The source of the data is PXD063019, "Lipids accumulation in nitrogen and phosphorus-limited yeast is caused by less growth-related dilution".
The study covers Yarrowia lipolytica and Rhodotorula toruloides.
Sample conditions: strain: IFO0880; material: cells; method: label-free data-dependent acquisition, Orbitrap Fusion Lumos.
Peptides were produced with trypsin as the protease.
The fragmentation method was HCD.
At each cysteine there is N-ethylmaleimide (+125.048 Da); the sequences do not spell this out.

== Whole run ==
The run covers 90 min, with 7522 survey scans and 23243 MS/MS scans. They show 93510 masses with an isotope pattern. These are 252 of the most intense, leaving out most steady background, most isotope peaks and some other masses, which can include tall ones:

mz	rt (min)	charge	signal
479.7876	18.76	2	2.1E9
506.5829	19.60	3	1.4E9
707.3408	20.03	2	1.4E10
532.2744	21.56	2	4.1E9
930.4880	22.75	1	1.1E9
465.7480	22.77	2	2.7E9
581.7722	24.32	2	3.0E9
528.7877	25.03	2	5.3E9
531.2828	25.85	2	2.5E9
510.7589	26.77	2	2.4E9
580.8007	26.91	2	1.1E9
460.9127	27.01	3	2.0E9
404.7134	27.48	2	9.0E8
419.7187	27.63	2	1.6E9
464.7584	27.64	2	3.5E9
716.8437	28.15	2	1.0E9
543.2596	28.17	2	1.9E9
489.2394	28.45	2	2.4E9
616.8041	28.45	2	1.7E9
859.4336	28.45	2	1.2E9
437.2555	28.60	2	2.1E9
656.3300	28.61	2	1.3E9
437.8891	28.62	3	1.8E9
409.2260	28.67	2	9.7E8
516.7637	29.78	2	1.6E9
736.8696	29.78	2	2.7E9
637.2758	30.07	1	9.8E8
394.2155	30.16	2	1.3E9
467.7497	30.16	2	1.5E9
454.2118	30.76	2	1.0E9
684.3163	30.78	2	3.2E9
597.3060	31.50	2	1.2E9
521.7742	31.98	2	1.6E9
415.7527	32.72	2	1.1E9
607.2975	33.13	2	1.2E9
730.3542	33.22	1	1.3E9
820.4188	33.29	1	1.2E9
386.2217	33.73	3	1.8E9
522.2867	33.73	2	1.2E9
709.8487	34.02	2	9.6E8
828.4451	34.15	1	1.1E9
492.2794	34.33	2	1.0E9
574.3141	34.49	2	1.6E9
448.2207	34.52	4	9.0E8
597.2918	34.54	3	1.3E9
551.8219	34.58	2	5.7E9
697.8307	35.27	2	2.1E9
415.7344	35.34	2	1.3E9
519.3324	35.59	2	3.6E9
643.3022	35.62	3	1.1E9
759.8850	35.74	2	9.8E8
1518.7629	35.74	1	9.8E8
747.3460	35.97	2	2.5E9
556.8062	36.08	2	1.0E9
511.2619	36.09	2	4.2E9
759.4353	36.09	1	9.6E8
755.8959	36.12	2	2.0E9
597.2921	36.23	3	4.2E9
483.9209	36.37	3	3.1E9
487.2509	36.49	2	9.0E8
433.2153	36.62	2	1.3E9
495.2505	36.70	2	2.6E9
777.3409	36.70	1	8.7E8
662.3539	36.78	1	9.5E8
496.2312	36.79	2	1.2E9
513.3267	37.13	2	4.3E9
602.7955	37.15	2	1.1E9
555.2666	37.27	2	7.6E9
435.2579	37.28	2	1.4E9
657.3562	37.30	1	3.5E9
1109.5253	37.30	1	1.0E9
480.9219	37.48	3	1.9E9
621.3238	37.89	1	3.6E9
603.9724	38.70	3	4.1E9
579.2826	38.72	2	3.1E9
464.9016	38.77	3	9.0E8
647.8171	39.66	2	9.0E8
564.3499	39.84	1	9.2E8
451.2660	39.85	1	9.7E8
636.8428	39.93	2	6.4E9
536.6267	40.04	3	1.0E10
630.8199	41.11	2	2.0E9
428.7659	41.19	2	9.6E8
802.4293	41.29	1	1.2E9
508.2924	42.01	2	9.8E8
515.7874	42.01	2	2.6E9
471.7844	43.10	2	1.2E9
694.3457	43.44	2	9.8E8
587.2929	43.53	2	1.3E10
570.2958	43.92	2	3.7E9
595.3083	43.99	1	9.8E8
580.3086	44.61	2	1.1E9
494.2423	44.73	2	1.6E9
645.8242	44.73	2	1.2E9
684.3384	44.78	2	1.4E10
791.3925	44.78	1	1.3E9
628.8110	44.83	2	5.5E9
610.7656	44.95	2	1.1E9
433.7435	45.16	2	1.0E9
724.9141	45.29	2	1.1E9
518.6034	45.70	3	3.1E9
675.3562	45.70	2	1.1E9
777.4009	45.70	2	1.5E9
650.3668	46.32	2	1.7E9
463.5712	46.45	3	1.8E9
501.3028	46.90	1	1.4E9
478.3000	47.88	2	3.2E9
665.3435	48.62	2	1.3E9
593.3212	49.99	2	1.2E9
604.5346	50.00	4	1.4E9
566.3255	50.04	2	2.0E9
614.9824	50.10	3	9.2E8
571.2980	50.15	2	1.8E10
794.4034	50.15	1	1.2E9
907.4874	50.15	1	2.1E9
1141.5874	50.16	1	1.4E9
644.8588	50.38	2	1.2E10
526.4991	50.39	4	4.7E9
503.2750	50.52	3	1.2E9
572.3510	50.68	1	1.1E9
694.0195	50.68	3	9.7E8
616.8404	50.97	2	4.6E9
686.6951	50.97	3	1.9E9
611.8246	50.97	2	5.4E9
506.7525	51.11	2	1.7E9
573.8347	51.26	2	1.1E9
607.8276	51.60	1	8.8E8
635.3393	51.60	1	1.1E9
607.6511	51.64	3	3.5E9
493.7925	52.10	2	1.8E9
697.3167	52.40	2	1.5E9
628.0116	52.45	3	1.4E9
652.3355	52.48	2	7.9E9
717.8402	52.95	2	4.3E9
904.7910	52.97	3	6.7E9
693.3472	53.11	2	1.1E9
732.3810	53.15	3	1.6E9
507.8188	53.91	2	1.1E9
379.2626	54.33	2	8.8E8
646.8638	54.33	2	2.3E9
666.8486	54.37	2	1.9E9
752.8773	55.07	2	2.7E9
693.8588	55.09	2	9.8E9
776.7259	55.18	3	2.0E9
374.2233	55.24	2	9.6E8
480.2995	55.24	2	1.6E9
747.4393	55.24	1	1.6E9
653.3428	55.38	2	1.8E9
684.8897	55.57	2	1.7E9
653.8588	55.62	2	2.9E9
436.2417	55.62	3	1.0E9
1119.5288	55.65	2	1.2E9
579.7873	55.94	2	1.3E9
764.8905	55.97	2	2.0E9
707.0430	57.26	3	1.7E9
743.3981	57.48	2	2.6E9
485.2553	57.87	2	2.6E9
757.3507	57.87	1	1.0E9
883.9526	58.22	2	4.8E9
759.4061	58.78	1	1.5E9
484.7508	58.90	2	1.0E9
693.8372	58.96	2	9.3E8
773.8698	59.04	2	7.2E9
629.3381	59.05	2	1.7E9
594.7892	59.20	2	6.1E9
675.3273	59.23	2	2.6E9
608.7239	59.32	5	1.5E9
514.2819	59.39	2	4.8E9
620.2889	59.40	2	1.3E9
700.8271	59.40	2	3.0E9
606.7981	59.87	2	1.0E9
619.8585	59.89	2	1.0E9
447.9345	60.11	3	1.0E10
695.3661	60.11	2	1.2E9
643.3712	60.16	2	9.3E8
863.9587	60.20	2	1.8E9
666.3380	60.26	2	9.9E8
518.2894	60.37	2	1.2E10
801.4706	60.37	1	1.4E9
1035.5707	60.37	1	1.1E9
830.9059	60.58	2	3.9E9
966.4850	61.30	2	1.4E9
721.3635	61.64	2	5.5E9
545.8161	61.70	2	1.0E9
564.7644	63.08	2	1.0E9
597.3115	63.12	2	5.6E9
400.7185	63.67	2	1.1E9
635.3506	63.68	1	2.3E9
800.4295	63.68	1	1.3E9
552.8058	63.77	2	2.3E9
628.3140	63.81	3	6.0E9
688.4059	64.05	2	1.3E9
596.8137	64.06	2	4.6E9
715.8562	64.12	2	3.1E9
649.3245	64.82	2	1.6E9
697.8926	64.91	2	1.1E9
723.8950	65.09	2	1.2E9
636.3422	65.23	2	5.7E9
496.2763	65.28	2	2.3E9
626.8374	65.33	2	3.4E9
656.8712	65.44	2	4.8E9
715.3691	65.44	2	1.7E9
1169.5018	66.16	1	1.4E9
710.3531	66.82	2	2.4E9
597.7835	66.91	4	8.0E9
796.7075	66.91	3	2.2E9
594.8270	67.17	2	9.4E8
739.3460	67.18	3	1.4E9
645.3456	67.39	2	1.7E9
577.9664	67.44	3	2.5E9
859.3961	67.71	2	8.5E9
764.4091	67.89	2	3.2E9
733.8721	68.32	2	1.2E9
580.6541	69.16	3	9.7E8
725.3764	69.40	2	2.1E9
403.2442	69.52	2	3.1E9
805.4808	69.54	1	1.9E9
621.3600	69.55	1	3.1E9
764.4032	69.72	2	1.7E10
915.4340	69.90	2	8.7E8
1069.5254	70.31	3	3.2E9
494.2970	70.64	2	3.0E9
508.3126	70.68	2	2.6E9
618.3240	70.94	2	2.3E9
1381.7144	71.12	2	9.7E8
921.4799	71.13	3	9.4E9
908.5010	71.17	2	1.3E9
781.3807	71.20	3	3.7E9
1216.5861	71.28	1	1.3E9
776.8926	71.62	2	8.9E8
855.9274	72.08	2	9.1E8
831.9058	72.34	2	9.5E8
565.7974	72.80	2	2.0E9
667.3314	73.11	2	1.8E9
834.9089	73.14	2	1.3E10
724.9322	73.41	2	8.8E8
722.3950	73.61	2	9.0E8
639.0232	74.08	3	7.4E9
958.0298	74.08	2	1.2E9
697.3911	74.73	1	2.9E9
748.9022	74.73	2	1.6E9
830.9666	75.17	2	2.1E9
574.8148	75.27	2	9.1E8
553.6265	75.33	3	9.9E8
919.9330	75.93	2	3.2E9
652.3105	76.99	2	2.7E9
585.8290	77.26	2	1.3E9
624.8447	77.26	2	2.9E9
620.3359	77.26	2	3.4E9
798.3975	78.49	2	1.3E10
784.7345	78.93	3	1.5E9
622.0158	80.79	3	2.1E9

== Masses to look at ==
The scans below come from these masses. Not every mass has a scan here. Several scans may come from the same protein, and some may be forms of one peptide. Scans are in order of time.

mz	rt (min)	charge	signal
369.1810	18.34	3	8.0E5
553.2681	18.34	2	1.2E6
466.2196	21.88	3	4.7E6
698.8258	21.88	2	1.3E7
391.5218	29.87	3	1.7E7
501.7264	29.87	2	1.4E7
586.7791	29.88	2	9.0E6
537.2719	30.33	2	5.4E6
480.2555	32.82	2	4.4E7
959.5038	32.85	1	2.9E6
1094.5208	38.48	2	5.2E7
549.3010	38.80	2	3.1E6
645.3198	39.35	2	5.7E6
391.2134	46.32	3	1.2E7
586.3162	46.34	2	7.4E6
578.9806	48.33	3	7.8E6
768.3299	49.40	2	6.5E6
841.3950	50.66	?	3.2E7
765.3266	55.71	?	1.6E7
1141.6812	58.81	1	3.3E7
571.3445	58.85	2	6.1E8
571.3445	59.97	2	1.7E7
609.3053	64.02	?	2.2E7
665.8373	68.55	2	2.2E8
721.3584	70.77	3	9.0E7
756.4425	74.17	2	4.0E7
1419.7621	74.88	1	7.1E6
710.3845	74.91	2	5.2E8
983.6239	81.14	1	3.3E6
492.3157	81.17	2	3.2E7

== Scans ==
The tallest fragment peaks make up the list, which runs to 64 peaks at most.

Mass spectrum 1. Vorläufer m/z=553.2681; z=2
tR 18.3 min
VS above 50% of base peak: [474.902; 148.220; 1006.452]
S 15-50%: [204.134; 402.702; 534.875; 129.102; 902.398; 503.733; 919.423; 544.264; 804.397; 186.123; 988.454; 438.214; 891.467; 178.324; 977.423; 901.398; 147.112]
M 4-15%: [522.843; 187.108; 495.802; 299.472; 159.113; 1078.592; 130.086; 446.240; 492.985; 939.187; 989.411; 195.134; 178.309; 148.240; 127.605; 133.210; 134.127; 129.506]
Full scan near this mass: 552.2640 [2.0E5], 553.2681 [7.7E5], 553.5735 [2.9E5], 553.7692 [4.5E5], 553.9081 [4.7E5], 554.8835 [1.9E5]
Top candidate: VSDWREEGK
Match probability: 85%
From: RuvB-like helicase 2 (Rt10032_c02g1035, A0A511K9I9)
Assignments: 1006.452 y8 | 204.134 y2 | 402.702 y6++ | 129.102 y1-H2O | 902.398 b7 | 503.733 y8++ | 919.423 y7 | 544.264 parent-H2O++ | 804.397 y6 | 186.123 y2-H2O | 988.454 y8-H2O | 147.112 y1 | 187.108 b2 | 159.113 a2 | 130.086 y1-NH3

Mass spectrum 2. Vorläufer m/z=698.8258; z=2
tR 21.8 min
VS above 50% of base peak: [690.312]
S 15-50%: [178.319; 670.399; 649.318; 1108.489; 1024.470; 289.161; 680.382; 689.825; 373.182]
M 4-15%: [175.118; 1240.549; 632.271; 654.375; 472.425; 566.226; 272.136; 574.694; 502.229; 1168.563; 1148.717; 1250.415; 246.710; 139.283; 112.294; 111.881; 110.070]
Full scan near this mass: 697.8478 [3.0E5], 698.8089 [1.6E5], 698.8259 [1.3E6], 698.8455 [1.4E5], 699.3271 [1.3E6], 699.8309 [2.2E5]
Top candidate: RTDEYGGSLENR
Match probability: 80%
Could also be: RTDEYGGSIENR, probability 10%
From: NADH:flavin oxidoreductase/NADH oxidase N-terminal domain-containing protein (FGENESH: predicted gene_3.537, A0A0K3CCE2)
Assignments (best match): 690.312 parent-NH3++ | 1108.489 b10 | 1024.470 y9 | 289.161 y2 | 689.825 parent-H2O++ | 373.182 b3 | 175.118 y1 | 1240.549 y11 | 272.136 y2-NH3 | 502.229 b4

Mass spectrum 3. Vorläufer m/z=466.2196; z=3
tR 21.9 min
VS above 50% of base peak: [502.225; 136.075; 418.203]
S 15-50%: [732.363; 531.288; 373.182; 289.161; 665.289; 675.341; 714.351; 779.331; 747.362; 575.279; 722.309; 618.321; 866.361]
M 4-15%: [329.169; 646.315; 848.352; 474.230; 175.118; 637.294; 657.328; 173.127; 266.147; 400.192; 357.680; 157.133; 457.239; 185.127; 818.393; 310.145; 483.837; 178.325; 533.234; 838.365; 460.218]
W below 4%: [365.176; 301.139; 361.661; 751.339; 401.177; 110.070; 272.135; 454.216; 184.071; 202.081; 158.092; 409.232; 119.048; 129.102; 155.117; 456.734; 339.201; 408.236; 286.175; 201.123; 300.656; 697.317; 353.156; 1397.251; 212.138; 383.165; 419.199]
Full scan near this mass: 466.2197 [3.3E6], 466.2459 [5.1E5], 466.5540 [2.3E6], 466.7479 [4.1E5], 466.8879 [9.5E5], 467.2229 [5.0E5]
Top candidate: RTDEYGGSLENR
Match probability: 85%
Could also be: RTDEYGGSIENR, probability 10%
From: NADH:flavin oxidoreductase/NADH oxidase N-terminal domain-containing protein (FGENESH: predicted gene_3.537, A0A0K3CCE2)
Assignments (best match): 502.225 b4 | 136.075 Imm-Y | 418.203 y3 | 732.363 y7 | 531.288 y4 | 373.182 b3 | 289.161 y2 | 665.289 b5 | 675.341 y6 | 714.351 y7-H2O | 779.331 b7 | 722.309 b6 | 618.321 y5 | 866.361 b8 | 329.169 y6-H2O++ | 848.352 b8-H2O | 474.230 a4 | 175.118 y1 | 637.294 a5 | 657.328 y6-H2O | 173.127 int SL-CO | 266.147 y4++ | 400.192 y3-H2O | 357.680 y7-H2O++ | 838.365 a8 | 460.218 parent-H2O+++ | 361.661 b6++ | 751.339 a7 | 401.177 y3-NH3 | 272.135 y2-NH3 | 184.071 int GGS-H2O | 202.081 int GGS | 158.092 y1-NH3 | 201.123 int SL | 300.656 y5-H2O++
Probable second peptide in the scan: LATAGVEDR (2+), giving 185.127 b2 | 286.175 b3 | 575.279 y5 | 646.315 y6 | 747.362 y7 | 818.393 y8

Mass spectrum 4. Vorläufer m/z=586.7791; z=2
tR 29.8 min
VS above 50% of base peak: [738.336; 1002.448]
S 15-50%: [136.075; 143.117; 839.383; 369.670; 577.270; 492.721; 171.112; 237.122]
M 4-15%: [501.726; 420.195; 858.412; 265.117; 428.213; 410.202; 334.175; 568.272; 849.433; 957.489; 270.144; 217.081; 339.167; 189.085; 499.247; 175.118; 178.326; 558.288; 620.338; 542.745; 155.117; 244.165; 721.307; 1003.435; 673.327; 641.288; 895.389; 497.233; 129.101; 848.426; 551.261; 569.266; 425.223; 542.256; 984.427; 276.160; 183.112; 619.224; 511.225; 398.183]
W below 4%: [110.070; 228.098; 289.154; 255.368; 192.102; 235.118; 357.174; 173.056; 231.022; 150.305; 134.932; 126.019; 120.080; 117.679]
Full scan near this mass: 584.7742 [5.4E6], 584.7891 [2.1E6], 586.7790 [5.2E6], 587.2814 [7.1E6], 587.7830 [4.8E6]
Top candidate: AVYTPCHTR
Match probability: 99%
From: hydroxyacylglutathione hydrolase (AAT19DRAFT_13041, A0A2T0ADD4)
Assignments: 738.336 y5 | 1002.448 y7 | 136.075 Imm-Y | 143.117 a2 | 839.383 y6 | 369.670 y5++ | 492.721 y7-H2O++ | 171.112 b2 | 237.122 int YT-CO | 501.726 y7++ | 420.195 y6++ | 265.117 int YT | 334.175 b3 | 175.118 y1 | 542.745 y8-NH3++ | 721.307 y5-NH3 | 641.288 y4 | 551.261 y8++ | 542.256 y8-H2O++ | 984.427 y7-H2O | 110.070 Imm-H

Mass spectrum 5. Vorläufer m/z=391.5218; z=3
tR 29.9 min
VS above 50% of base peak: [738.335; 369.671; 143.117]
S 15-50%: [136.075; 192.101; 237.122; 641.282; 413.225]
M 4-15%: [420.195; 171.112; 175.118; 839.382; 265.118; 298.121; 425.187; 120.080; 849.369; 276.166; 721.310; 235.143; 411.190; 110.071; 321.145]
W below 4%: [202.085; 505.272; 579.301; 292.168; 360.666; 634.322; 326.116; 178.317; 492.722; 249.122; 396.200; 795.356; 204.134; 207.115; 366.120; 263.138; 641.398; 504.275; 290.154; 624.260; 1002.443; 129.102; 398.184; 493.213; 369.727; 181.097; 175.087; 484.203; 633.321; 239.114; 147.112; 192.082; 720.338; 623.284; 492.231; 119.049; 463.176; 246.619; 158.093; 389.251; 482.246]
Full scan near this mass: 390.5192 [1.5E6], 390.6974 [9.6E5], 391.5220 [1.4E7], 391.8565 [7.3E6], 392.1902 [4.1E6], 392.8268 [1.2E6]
The same neutral mass as scan 4, in a different charge state and at about the same time. Recurring here: that scan's b2, y1, y4, y5, y5++, y6, y6++ and y7.
Top candidate: AVYTPCHTR
Match probability: 99%
From: hydroxyacylglutathione hydrolase (AAT19DRAFT_13041, A0A2T0ADD4)
Assignments: 738.335 y5 | 369.671 y5++ | 143.117 a2 | 136.075 Imm-Y | 237.122 int YT-CO | 641.282 y4 | 413.225 y3 | 420.195 y6++ | 171.112 b2 | 175.118 y1 | 839.382 y6 | 265.118 int YT | 298.121 int PC-CO | 276.166 y2 | 721.310 y5-NH3 | 235.143 int VY-CO | 411.190 y6-H2O++ | 110.071 Imm-H | 321.145 y4++ | 360.666 y5-H2O++ | 326.116 int PC | 492.722 y7-H2O++ | 396.200 y3-NH3 | 207.115 y3++ | 366.120 int CH | 263.138 int VY | 624.260 y4-NH3 | 1002.443 y7 | 493.213 y7-NH3++ | 239.114 int HT | 463.176 int PCH | 158.093 y1-NH3

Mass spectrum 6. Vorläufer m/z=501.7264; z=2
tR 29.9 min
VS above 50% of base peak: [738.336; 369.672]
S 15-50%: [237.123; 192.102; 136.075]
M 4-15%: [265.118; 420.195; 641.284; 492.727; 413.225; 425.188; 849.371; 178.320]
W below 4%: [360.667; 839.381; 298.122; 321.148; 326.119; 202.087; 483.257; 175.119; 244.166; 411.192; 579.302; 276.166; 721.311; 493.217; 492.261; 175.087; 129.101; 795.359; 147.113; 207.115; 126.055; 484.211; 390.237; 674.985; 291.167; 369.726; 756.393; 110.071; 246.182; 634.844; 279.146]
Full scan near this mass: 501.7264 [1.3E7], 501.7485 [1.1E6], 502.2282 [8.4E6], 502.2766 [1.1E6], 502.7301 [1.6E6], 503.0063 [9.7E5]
Against scan 5, this peptide measures about 170.11 Da lighter. The two peak together, so the shorter may have broken off the longer in the ion source. Recurring here: scan 5's y2, y3, y4, y4++, y5, y5++, y6 and y6++.
Top candidate: YTPCHTR
Match probability: 99%
From: hydroxyacylglutathione hydrolase (AAT19DRAFT_13041, A0A2T0ADD4)
Assignments: 738.336 y5 | 369.672 y5++ | 237.123 a2 | 136.075 Imm-Y | 265.118 b2 | 420.195 y6++ | 641.284 y4 | 492.727 parent-H2O++ | 413.225 y3 | 360.667 y5-H2O++ | 839.381 y6 | 298.122 int PC-CO | 321.148 y4++ | 326.119 int PC | 175.119 y1 | 411.192 y6-H2O++ | 276.166 y2 | 721.311 y5-NH3 | 493.217 parent-NH3++ | 110.071 Imm-H

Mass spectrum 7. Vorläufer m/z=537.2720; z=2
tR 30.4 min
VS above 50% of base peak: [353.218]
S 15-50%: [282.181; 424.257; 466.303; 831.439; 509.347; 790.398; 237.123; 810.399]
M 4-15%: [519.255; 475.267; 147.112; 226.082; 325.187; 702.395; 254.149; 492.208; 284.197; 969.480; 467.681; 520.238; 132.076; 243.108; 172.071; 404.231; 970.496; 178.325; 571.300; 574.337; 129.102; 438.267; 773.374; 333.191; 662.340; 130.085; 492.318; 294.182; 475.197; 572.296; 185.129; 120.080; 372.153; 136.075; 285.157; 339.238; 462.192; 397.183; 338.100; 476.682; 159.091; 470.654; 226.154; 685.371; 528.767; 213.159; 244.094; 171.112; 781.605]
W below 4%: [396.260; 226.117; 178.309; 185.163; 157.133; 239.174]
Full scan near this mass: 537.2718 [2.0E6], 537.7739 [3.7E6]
Top candidate: NQEQVAAWK
Match probability: 99%
From: NADH:flavin oxidoreductase/NADH oxidase N-terminal domain-containing protein (FGENESH: predicted gene_3.537, A0A0K3CCE2)
Assignments: 831.439 y7 | 475.267 y4 | 147.112 y1 | 226.082 b2-NH3 | 702.395 y6 | 243.108 b2 | 404.231 y3 | 574.337 y5 | 129.102 y1-H2O | 333.191 y2 | 130.085 y1-NH3 | 372.153 b3 | 159.091 Imm-W | 685.371 y6-NH3

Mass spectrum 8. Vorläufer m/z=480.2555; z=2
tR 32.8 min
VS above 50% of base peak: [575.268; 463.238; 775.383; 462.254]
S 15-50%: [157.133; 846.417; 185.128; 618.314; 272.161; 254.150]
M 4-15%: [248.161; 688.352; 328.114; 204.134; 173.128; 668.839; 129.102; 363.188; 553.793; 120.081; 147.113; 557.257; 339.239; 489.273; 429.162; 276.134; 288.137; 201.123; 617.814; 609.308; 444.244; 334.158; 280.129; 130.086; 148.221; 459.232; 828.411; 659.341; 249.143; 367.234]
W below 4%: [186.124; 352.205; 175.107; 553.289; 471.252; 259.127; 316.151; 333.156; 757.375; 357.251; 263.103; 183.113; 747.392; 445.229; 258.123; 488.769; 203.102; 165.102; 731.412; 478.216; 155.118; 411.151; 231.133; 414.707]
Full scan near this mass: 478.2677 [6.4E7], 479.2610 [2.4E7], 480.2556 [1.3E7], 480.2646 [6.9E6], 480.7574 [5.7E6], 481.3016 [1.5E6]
Top candidate: LASLPDDTK
Match probability: 99%
From: hydroxyacylglutathione hydrolase (AAT19DRAFT_13041, A0A2T0ADD4)
Assignments: 575.268 y5 | 775.383 y7 | 157.133 a2 | 846.417 y8 | 185.128 b2 | 272.161 b3 | 254.150 b3-H2O | 248.161 y2 | 688.352 y6 | 328.114 int PDD | 173.128 int SL-CO | 129.102 y1-H2O | 363.188 y3 | 147.113 y1 | 557.257 y5-H2O | 429.162 int PDDT | 288.137 y5++ | 201.123 int SL | 130.086 y1-NH3 | 828.411 y8-H2O | 367.234 b4-H2O | 471.252 parent-H2O++ | 757.375 y7-H2O | 183.113 int SL-H2O | 478.216 y4 | 231.133 y2-NH3 | 414.707 y8-H2O++

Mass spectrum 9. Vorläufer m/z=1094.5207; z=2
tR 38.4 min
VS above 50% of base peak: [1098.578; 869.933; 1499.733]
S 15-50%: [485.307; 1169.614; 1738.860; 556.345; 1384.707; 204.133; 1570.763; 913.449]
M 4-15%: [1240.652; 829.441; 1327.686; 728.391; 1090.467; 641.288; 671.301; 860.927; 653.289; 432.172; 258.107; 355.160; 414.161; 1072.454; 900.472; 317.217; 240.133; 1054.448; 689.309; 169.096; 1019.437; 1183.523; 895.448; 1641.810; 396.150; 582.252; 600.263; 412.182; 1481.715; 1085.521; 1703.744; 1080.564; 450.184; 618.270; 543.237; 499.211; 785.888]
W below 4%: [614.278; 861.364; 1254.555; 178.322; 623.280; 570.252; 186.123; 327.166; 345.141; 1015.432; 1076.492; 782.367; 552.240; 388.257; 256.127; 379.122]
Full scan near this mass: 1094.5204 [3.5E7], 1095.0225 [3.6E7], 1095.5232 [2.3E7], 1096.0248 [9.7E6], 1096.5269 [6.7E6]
Top candidate: SSTSSPAAN(deam)GSAAPTATGDAPAIGK
Match probability: 99%
From: BY PROTMAP: gi|342321617|gb|EGU13550.1| Proteophosphoglycan ppg4 [Rhodotorula glutinis ATCC 204091] (FGENESH: predicted gene_8.97, A0A0K3CMJ6)
Assignments: 1098.578 y12 | 869.933 y20++ | 1499.733 y17 | 485.307 y5 | 1169.614 y13 | 1738.860 y20 | 556.345 y6 | 1384.707 y16 | 204.133 y2 | 1570.763 y18 | 913.449 y21++ | 1240.652 y14 | 829.441 y9 | 1327.686 y15 | 728.391 y8 | 1090.467 b13 | 671.301 b8-H2O | 860.927 y20-H2O++ | 432.172 b5-H2O | 258.107 b3-H2O | 355.160 int PAAN(deam) | 1072.454 b13-H2O | 900.472 y10 | 317.217 y3 | 240.133 int PAA | 689.309 b8 | 169.096 int PA | 1019.437 b12 | 1641.810 y19 | 600.263 b7-H2O | 412.182 int PAAN(deam)G | 1481.715 y17-H2O | 1085.521 parent-H2O++ | 1703.744 b20 | 1080.564 y12-H2O | 450.184 b5 | 618.270 b7 | 543.237 int PTATGD | 499.211 int PAAN(deam)GS | 785.888 y18++ | 861.364 b10 | 186.123 y2-H2O | 327.166 int SPAA | 345.141 b4-H2O | 388.257 y4 | 256.127 int SPA

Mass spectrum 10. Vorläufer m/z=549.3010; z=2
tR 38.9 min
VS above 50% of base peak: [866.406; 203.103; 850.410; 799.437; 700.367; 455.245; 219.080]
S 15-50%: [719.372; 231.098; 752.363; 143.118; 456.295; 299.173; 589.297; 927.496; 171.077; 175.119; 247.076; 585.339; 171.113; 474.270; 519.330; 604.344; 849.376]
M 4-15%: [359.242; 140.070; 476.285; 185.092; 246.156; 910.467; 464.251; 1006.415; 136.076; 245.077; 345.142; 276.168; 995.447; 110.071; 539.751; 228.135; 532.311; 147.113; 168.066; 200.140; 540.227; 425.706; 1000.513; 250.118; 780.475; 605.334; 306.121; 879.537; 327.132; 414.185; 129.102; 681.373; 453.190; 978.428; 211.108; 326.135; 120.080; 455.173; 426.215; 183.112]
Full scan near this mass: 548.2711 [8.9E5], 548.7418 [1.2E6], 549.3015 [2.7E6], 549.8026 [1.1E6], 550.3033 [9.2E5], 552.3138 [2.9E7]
Top candidate: VAQVDVPDVR
Match probability: 99%
From: RuvB-like helicase 2 (Rt10032_c02g1035, A0A511K9I9)
Assignments: 799.437 y7 | 700.367 y6 | 455.245 y8-H2O++ | 143.118 a2 | 299.173 b3 | 927.496 y8 | 175.119 y1 | 585.339 y5 | 171.113 b2 | 910.467 y8-NH3 | 464.251 y8++

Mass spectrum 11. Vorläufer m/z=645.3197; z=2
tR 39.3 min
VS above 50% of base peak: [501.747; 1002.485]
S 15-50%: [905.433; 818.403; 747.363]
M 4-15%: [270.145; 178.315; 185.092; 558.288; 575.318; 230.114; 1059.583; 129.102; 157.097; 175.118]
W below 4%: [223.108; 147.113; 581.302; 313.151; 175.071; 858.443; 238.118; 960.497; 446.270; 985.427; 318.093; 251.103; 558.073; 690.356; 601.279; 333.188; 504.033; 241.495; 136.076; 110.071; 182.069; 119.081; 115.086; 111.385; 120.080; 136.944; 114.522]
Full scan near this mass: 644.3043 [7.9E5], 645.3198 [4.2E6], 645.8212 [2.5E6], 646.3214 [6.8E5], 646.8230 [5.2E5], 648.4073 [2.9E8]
Top candidate: no confident match

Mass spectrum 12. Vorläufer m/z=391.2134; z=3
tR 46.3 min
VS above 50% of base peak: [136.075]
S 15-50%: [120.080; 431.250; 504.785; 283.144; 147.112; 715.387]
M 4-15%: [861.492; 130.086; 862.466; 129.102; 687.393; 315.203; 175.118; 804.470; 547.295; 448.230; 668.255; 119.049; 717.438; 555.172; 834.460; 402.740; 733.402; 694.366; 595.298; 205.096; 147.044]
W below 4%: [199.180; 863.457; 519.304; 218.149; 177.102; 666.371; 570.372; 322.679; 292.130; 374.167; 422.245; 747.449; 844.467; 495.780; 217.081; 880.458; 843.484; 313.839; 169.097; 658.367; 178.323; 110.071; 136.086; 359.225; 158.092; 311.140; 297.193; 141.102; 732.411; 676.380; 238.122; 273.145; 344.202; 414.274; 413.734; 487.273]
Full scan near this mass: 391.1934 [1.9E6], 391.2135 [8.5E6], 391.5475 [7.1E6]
Top candidate: YFGSFRVPAK
Match probability: 99%
From: C-5 sterol desaturase (Rt10032_c06g2875, A0A511KEQ8)
Assignments: 136.075 Imm-Y | 120.080 Imm-F | 431.250 y8++ | 504.785 y9++ | 283.144 a2 | 147.112 y1 | 861.492 y8 | 130.086 y1-NH3 | 129.102 y1-H2O | 315.203 y3 | 804.470 y7 | 448.230 int GSFR | 717.438 y6 | 402.740 y7++ | 205.096 int FG | 218.149 y2 | 177.102 int FG-CO | 570.372 y5 | 292.130 int FGS | 422.245 y8-H2O++ | 844.467 y8-NH3 | 495.780 y9-H2O++ | 843.484 y8-H2O | 169.097 int PA | 359.225 y6++ | 311.140 b2 | 297.193 y3-H2O | 141.102 int PA-CO | 414.274 y4

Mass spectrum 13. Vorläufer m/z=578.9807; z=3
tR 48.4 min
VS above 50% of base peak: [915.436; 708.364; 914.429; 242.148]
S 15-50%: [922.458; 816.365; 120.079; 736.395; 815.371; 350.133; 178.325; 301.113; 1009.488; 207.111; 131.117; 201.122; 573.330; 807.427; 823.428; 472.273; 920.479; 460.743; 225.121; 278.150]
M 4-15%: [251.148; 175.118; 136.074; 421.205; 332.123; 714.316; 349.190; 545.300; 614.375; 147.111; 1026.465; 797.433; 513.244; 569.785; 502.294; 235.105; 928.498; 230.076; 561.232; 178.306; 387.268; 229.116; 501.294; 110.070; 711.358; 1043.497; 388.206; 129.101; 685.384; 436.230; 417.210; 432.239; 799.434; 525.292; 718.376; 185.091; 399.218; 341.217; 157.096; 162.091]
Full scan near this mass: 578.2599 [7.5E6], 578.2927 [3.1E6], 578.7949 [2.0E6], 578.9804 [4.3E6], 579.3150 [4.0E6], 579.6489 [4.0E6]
Top candidate: LHHLLSNPSYADVIR
Match probability: 99%
From: RHTO0S11e03246g1_1 (RHTO0S_11e03246g, A0A061B8I6)
Assignments: 736.395 y6 | 350.133 int YAD | 573.330 y5 | 823.428 y7 | 920.479 y8 | 460.743 y8++ | 251.148 b2 | 175.118 y1 | 136.074 Imm-Y | 614.375 b5 | 797.433 b7-H2O | 502.294 y4 | 387.268 y3 | 501.294 b4 | 110.070 Imm-H | 388.206 b3 | 718.376 y6-H2O | 399.218 b7-H2O++
Probable second peptide in the scan: LQVTYDNFR (2+), giving 242.148 b2 | 341.217 b3 | 436.230 y3 | 714.316 y5 | 914.429 y7

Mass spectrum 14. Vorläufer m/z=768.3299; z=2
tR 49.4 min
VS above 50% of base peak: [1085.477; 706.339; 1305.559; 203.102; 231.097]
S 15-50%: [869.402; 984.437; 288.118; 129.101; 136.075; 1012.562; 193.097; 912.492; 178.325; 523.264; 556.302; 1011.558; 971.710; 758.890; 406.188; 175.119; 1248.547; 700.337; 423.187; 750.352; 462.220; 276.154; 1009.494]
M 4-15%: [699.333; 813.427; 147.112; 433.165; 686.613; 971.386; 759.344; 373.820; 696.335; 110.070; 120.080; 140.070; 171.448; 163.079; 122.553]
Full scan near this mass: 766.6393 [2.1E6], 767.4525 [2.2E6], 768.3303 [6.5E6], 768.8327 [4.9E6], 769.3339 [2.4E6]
Top candidate: TEGYTDYPFADEK
Match probability: 99%
From: NADH:flavin oxidoreductase/NADH oxidase N-terminal domain-containing protein (FGENESH: predicted gene_3.537, A0A0K3CCE2)
Assignments: 1085.477 y9 | 706.339 y6 | 1305.559 y11 | 203.102 a2 | 231.097 b2 | 869.402 y7 | 984.437 y8 | 288.118 b3 | 129.101 y1-H2O | 136.075 Imm-Y | 1248.547 y10 | 462.220 y4 | 276.154 y2 | 147.112 y1 | 433.165 b4-H2O | 120.080 Imm-F

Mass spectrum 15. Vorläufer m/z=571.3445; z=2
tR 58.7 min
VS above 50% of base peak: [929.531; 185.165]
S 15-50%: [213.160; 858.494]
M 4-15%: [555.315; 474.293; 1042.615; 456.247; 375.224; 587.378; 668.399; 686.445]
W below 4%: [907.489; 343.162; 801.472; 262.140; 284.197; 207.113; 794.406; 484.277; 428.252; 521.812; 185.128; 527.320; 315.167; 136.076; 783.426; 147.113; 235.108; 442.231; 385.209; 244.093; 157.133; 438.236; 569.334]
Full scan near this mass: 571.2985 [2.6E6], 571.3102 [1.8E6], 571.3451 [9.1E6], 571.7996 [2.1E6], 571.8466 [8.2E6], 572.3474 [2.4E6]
Top candidate: VIAGDVIVIDK
Match probability: 99%
From: RuvB-like helicase 2 (Rt10032_c02g1035, A0A511K9I9)
Assignments: 929.531 y9 | 185.165 a2 | 213.160 b2 | 858.494 y8 | 555.315 b6 | 474.293 y4 | 1042.615 y10 | 456.247 b5 | 375.224 y3 | 587.378 y5 | 668.399 b7 | 686.445 y6 | 343.162 int AGDV | 801.472 y7 | 262.140 y2 | 284.197 b3 | 428.252 a5 | 521.812 y10++ | 185.128 int IA | 527.320 a6 | 147.113 y1 | 385.209 int GDVI | 244.093 int AGD | 157.133 int IA-CO | 438.236 b5-H2O

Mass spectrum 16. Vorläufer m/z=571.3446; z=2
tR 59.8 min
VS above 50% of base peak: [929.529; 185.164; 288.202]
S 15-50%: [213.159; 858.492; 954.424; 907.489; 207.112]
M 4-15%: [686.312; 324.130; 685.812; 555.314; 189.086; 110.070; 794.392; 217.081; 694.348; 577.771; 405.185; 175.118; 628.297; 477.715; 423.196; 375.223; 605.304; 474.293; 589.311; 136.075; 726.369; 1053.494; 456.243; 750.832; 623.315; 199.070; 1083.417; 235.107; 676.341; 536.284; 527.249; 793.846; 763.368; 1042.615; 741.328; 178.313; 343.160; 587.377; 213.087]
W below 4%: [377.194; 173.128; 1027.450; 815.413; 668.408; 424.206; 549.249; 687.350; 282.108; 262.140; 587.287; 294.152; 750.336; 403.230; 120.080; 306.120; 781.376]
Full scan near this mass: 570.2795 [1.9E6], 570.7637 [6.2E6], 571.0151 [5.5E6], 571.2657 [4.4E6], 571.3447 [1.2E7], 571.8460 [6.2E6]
Same precursor as scan 15. Shared peaks include scan 15's b6, y2, y3, y4, y5, y8, y9 and y10.
Top candidate: VIAGDVIVIDK
Match probability: 99%
From: RuvB-like helicase 2 (Rt10032_c02g1035, A0A511K9I9)
Assignments: 929.529 y9 | 185.164 a2 | 213.159 b2 | 858.492 y8 | 555.314 b6 | 375.223 y3 | 474.293 y4 | 456.243 b5 | 1042.615 y10 | 343.160 int AGDV | 587.377 y5 | 262.140 y2

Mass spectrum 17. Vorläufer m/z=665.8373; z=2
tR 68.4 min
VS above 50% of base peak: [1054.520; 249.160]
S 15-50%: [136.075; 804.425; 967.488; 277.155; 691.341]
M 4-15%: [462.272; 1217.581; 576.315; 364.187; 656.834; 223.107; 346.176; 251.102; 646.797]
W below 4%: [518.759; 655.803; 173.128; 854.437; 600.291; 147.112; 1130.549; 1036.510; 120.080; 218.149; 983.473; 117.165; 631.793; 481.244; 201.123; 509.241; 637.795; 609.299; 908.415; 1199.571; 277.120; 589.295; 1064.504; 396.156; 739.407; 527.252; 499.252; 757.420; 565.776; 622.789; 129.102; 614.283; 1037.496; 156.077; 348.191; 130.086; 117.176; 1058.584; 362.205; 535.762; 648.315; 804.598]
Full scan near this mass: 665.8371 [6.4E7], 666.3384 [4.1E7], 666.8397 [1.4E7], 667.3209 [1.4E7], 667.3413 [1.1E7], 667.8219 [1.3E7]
Top candidate: LYSYLDNPFAK
Match probability: 99%
From: C-5 sterol desaturase (Rt10032_c06g2875, A0A511KEQ8)
Assignments: 1054.520 y9 | 249.160 a2 | 136.075 Imm-Y | 804.425 y7 | 967.488 y8 | 277.155 b2 | 691.341 y6 | 462.272 y4 | 1217.581 y10 | 576.315 y5 | 364.187 b3 | 656.834 parent-H2O++ | 223.107 int YS-CO | 346.176 y6++ | 251.102 int YS | 518.759 y9-H2O++ | 600.291 y10-H2O++ | 147.112 y1 | 1036.510 y9-H2O | 120.080 Imm-F | 218.149 y2 | 201.123 y2-NH3 | 509.241 b4-H2O | 609.299 y10++ | 1199.571 y10-H2O | 527.252 b4 | 499.252 a4 | 129.102 y1-H2O | 1037.496 y9-NH3 | 348.191 y3-NH3 | 130.086 y1-NH3

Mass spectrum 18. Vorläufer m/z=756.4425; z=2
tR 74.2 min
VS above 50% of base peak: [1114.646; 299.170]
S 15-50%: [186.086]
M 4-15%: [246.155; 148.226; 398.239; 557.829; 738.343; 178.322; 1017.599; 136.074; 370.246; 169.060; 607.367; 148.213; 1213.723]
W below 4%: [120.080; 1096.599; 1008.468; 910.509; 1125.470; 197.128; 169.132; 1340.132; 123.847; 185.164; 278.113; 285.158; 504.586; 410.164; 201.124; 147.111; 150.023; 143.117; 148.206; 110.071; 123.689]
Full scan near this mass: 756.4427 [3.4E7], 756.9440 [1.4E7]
Top candidate: GQLVPSASAALLASVK
Match probability: 90%
From: DIL domain-domain containing protein (AAT19DRAFT_13806, A0A2T0A9U9)
Assignments: 1114.646 y12 | 299.170 b3 | 186.086 b2 | 398.239 b4 | 557.829 y12++ | 1017.599 y11 | 370.246 a4 | 169.060 b2-NH3 | 607.367 y13++ | 1213.723 y13 | 197.128 int VP | 169.132 int VP-CO | 147.111 y1

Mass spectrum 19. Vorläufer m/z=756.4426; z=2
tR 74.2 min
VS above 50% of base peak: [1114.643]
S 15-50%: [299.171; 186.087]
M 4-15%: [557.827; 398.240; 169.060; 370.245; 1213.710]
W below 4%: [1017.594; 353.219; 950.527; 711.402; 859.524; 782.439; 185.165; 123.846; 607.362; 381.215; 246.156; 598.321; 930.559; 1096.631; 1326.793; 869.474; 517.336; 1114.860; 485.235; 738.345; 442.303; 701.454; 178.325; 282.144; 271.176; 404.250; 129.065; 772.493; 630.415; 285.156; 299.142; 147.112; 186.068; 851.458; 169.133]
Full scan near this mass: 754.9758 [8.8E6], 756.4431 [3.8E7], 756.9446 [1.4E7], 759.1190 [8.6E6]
Same precursor as scan 18 and at about the same time. Shared peaks include scan 18's b3, b4, y1, y11, y12, y12++, y13 and y13++.
Top candidate: GQLVPSASAALLASVK
Match probability: 99%
From: DIL domain-domain containing protein (AAT19DRAFT_13806, A0A2T0A9U9)
Assignments: 1114.643 y12 | 299.171 b3 | 186.087 b2 | 557.827 y12++ | 398.240 b4 | 169.060 b2-NH3 | 370.245 a4 | 1213.710 y13 | 1017.594 y11 | 859.524 y9 | 607.362 y13++ | 381.215 b4-NH3 | 930.559 y10 | 1096.631 y12-H2O | 1326.793 y14 | 517.336 y5 | 485.235 int PSASAA | 701.454 y7 | 282.144 b3-NH3 | 271.176 a3 | 404.250 y4 | 772.493 y8 | 630.415 y6 | 147.112 y1

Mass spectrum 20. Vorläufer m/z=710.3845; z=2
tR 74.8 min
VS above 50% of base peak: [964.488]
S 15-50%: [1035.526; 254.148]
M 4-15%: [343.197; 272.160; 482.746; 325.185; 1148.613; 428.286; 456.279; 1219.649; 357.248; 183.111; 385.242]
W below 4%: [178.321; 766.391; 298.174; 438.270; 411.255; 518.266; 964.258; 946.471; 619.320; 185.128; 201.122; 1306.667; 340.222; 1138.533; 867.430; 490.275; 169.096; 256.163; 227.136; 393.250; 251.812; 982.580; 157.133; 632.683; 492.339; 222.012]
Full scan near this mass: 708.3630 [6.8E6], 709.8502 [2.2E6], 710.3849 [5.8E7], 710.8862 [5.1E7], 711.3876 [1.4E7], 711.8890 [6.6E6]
Top candidate: LSALAPTFEFAPR
Match probability: 99%
From: BY PROTMAP: gi|342321617|gb|EGU13550.1| Proteophosphoglycan ppg4 [Rhodotorula glutinis ATCC 204091] (FGENESH: predicted gene_8.97, A0A0K3CMJ6)
Assignments: 964.488 y8 | 1035.526 y9 | 254.148 b3-H2O | 343.197 int SALA | 272.160 b3 | 482.746 y8++ | 1148.613 b11 | 428.286 a5 | 456.279 b5 | 1219.649 y11 | 357.248 a4 | 183.111 b2-H2O | 385.242 b4 | 766.391 y6 | 438.270 b5-H2O | 518.266 y9++ | 946.471 y8-H2O | 619.320 y5 | 185.128 int AL | 201.122 b2 | 1306.667 y12 | 867.430 y7 | 490.275 y4 | 169.096 int AP | 256.163 int ALA | 157.133 int AL-CO

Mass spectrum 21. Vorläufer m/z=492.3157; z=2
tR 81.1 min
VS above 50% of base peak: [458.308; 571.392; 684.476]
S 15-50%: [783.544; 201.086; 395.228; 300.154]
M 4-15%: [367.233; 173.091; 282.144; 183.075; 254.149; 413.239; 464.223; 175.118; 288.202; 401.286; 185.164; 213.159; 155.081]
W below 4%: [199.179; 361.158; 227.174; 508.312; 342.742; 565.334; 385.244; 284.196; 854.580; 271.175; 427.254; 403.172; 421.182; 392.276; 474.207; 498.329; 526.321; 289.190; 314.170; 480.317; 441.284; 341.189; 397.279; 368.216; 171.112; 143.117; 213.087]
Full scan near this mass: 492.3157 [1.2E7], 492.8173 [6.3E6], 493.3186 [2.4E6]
Top candidate: EAVLLGLLR
Match probability: 99%
From: RNA helicase (FGENESH: predicted gene_2.18, A0A0K3C806)
Assignments: 458.308 y4 | 571.392 y5 | 684.476 y6 | 783.544 y7 | 201.086 b2 | 395.228 b4-H2O | 300.154 b3 | 173.091 a2 | 282.144 b3-H2O | 183.075 b2-H2O | 413.239 b4 | 175.118 y1 | 288.202 y2 | 401.286 y3 | 185.164 int VL-CO | 213.159 int VL | 199.179 int LL-CO | 227.174 int LL | 508.312 b5-H2O | 342.742 y6++ | 565.334 b6-H2O | 385.244 a4 | 284.196 int AVL | 854.580 y8 | 271.175 y2-NH3 | 392.276 y7++ | 498.329 a5 | 526.321 b5 | 441.284 y4-NH3 | 397.279 int AVLL | 171.112 int AV | 143.117 int AV-CO

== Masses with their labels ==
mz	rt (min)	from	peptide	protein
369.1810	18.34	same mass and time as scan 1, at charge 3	VSDWREEGK	RuvB-like helicase 2 (A0A511K9I9)
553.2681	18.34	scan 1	VSDWREEGK	RuvB-like helicase 2 (A0A511K9I9)
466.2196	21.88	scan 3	RTDEYGGSLENR	NADH:flavin oxidoreductase/NADH oxidase N-terminal domain-containing protein (A0A0K3CCE2)
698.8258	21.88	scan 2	RTDEYGGSLENR (I or L uncertain)	NADH:flavin oxidoreductase/NADH oxidase N-terminal domain-containing protein (A0A0K3CCE2)
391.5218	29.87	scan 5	AVYTPCHTR	hydroxyacylglutathione hydrolase (A0A2T0ADD4)
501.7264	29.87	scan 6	YTPCHTR	hydroxyacylglutathione hydrolase (A0A2T0ADD4)
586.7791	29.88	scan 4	AVYTPCHTR	hydroxyacylglutathione hydrolase (A0A2T0ADD4)
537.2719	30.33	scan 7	NQEQVAAWK	NADH:flavin oxidoreductase/NADH oxidase N-terminal domain-containing protein (A0A0K3CCE2)
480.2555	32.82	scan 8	LASLPDDTK	hydroxyacylglutathione hydrolase (A0A2T0ADD4)
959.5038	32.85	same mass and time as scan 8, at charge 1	LASLPDDTK	hydroxyacylglutathione hydrolase (A0A2T0ADD4)
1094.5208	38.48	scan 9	SSTSSPAAN(deam)GSAAPTATGDAPAIGK	BY PROTMAP: gi|342321617|gb|EGU13550.1| Proteophosphoglycan ppg4 [Rhodotorula glutinis ATCC 204091] (A0A0K3CMJ6)
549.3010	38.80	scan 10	VAQVDVPDVR	RuvB-like helicase 2 (A0A511K9I9)
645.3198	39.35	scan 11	no label	-
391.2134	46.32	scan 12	YFGSFRVPAK	C-5 sterol desaturase (A0A511KEQ8)
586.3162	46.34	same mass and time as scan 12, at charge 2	YFGSFRVPAK	C-5 sterol desaturase (A0A511KEQ8)
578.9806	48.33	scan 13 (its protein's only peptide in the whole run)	LHHLLSNPSYADVIR	RHTO0S11e03246g1_1 (A0A061B8I6) (rests on one peptide)
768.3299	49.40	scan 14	TEGYTDYPFADEK	NADH:flavin oxidoreductase/NADH oxidase N-terminal domain-containing protein (A0A0K3CCE2)
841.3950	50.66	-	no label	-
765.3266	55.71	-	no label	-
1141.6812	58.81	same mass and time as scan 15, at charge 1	VIAGDVIVIDK	RuvB-like helicase 2 (A0A511K9I9)
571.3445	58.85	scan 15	VIAGDVIVIDK	RuvB-like helicase 2 (A0A511K9I9)
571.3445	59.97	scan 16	VIAGDVIVIDK	RuvB-like helicase 2 (A0A511K9I9)
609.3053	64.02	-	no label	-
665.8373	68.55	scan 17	LYSYLDNPFAK	C-5 sterol desaturase (A0A511KEQ8)
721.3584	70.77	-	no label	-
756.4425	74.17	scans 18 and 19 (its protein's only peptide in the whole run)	GQLVPSASAALLASVK	DIL domain-domain containing protein (A0A2T0A9U9) (rests on one peptide)
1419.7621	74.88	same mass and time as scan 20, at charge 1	LSALAPTFEFAPR	BY PROTMAP: gi|342321617|gb|EGU13550.1| Proteophosphoglycan ppg4 [Rhodotorula glutinis ATCC 204091] (A0A0K3CMJ6)
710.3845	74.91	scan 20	LSALAPTFEFAPR	BY PROTMAP: gi|342321617|gb|EGU13550.1| Proteophosphoglycan ppg4 [Rhodotorula glutinis ATCC 204091] (A0A0K3CMJ6)
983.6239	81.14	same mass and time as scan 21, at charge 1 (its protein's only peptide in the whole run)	EAVLLGLLR	RNA helicase (A0A0K3C806) (rests on one peptide)
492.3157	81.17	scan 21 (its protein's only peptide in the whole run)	EAVLLGLLR	RNA helicase (A0A0K3C806) (rests on one peptide)

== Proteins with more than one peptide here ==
- Scans 1, 10, 15 and 16: 3 peptides of RuvB-like helicase 2 (Rt10032_c02g1035, A0A511K9I9). These scans cover residues 184-194, 277-285 and 415-424 of its 1149 residues.
- Scans 2, 3, 7 and 14: 3 peptides of NADH:flavin oxidoreductase/NADH oxidase N-terminal domain-containing protein (FGENESH: predicted gene_3.537, A0A0K3CCE2). These scans cover residues 82-90, 193-204 and 362-374 of its 376 residues.
- Scans 4, 5, 6 and 8: 3 peptides of hydroxyacylglutathione hydrolase (AAT19DRAFT_13041, A0A2T0ADD4). These scans cover residues 105-113 and 160-168 of its 252 residues.
- Scans 9 and 20: 2 peptides of BY PROTMAP: gi|342321617|gb|EGU13550.1| Proteophosphoglycan ppg4 [Rhodotorula glutinis ATCC 204091] (FGENESH: predicted gene_8.97, A0A0K3CMJ6). These scans cover residues 175-199 and 216-228 of its 896 residues.
- Scans 12 and 17: 2 peptides of C-5 sterol desaturase (Rt10032_c06g2875, A0A511KEQ8). These scans cover residues 16-26 and 299-308 of its 421 residues.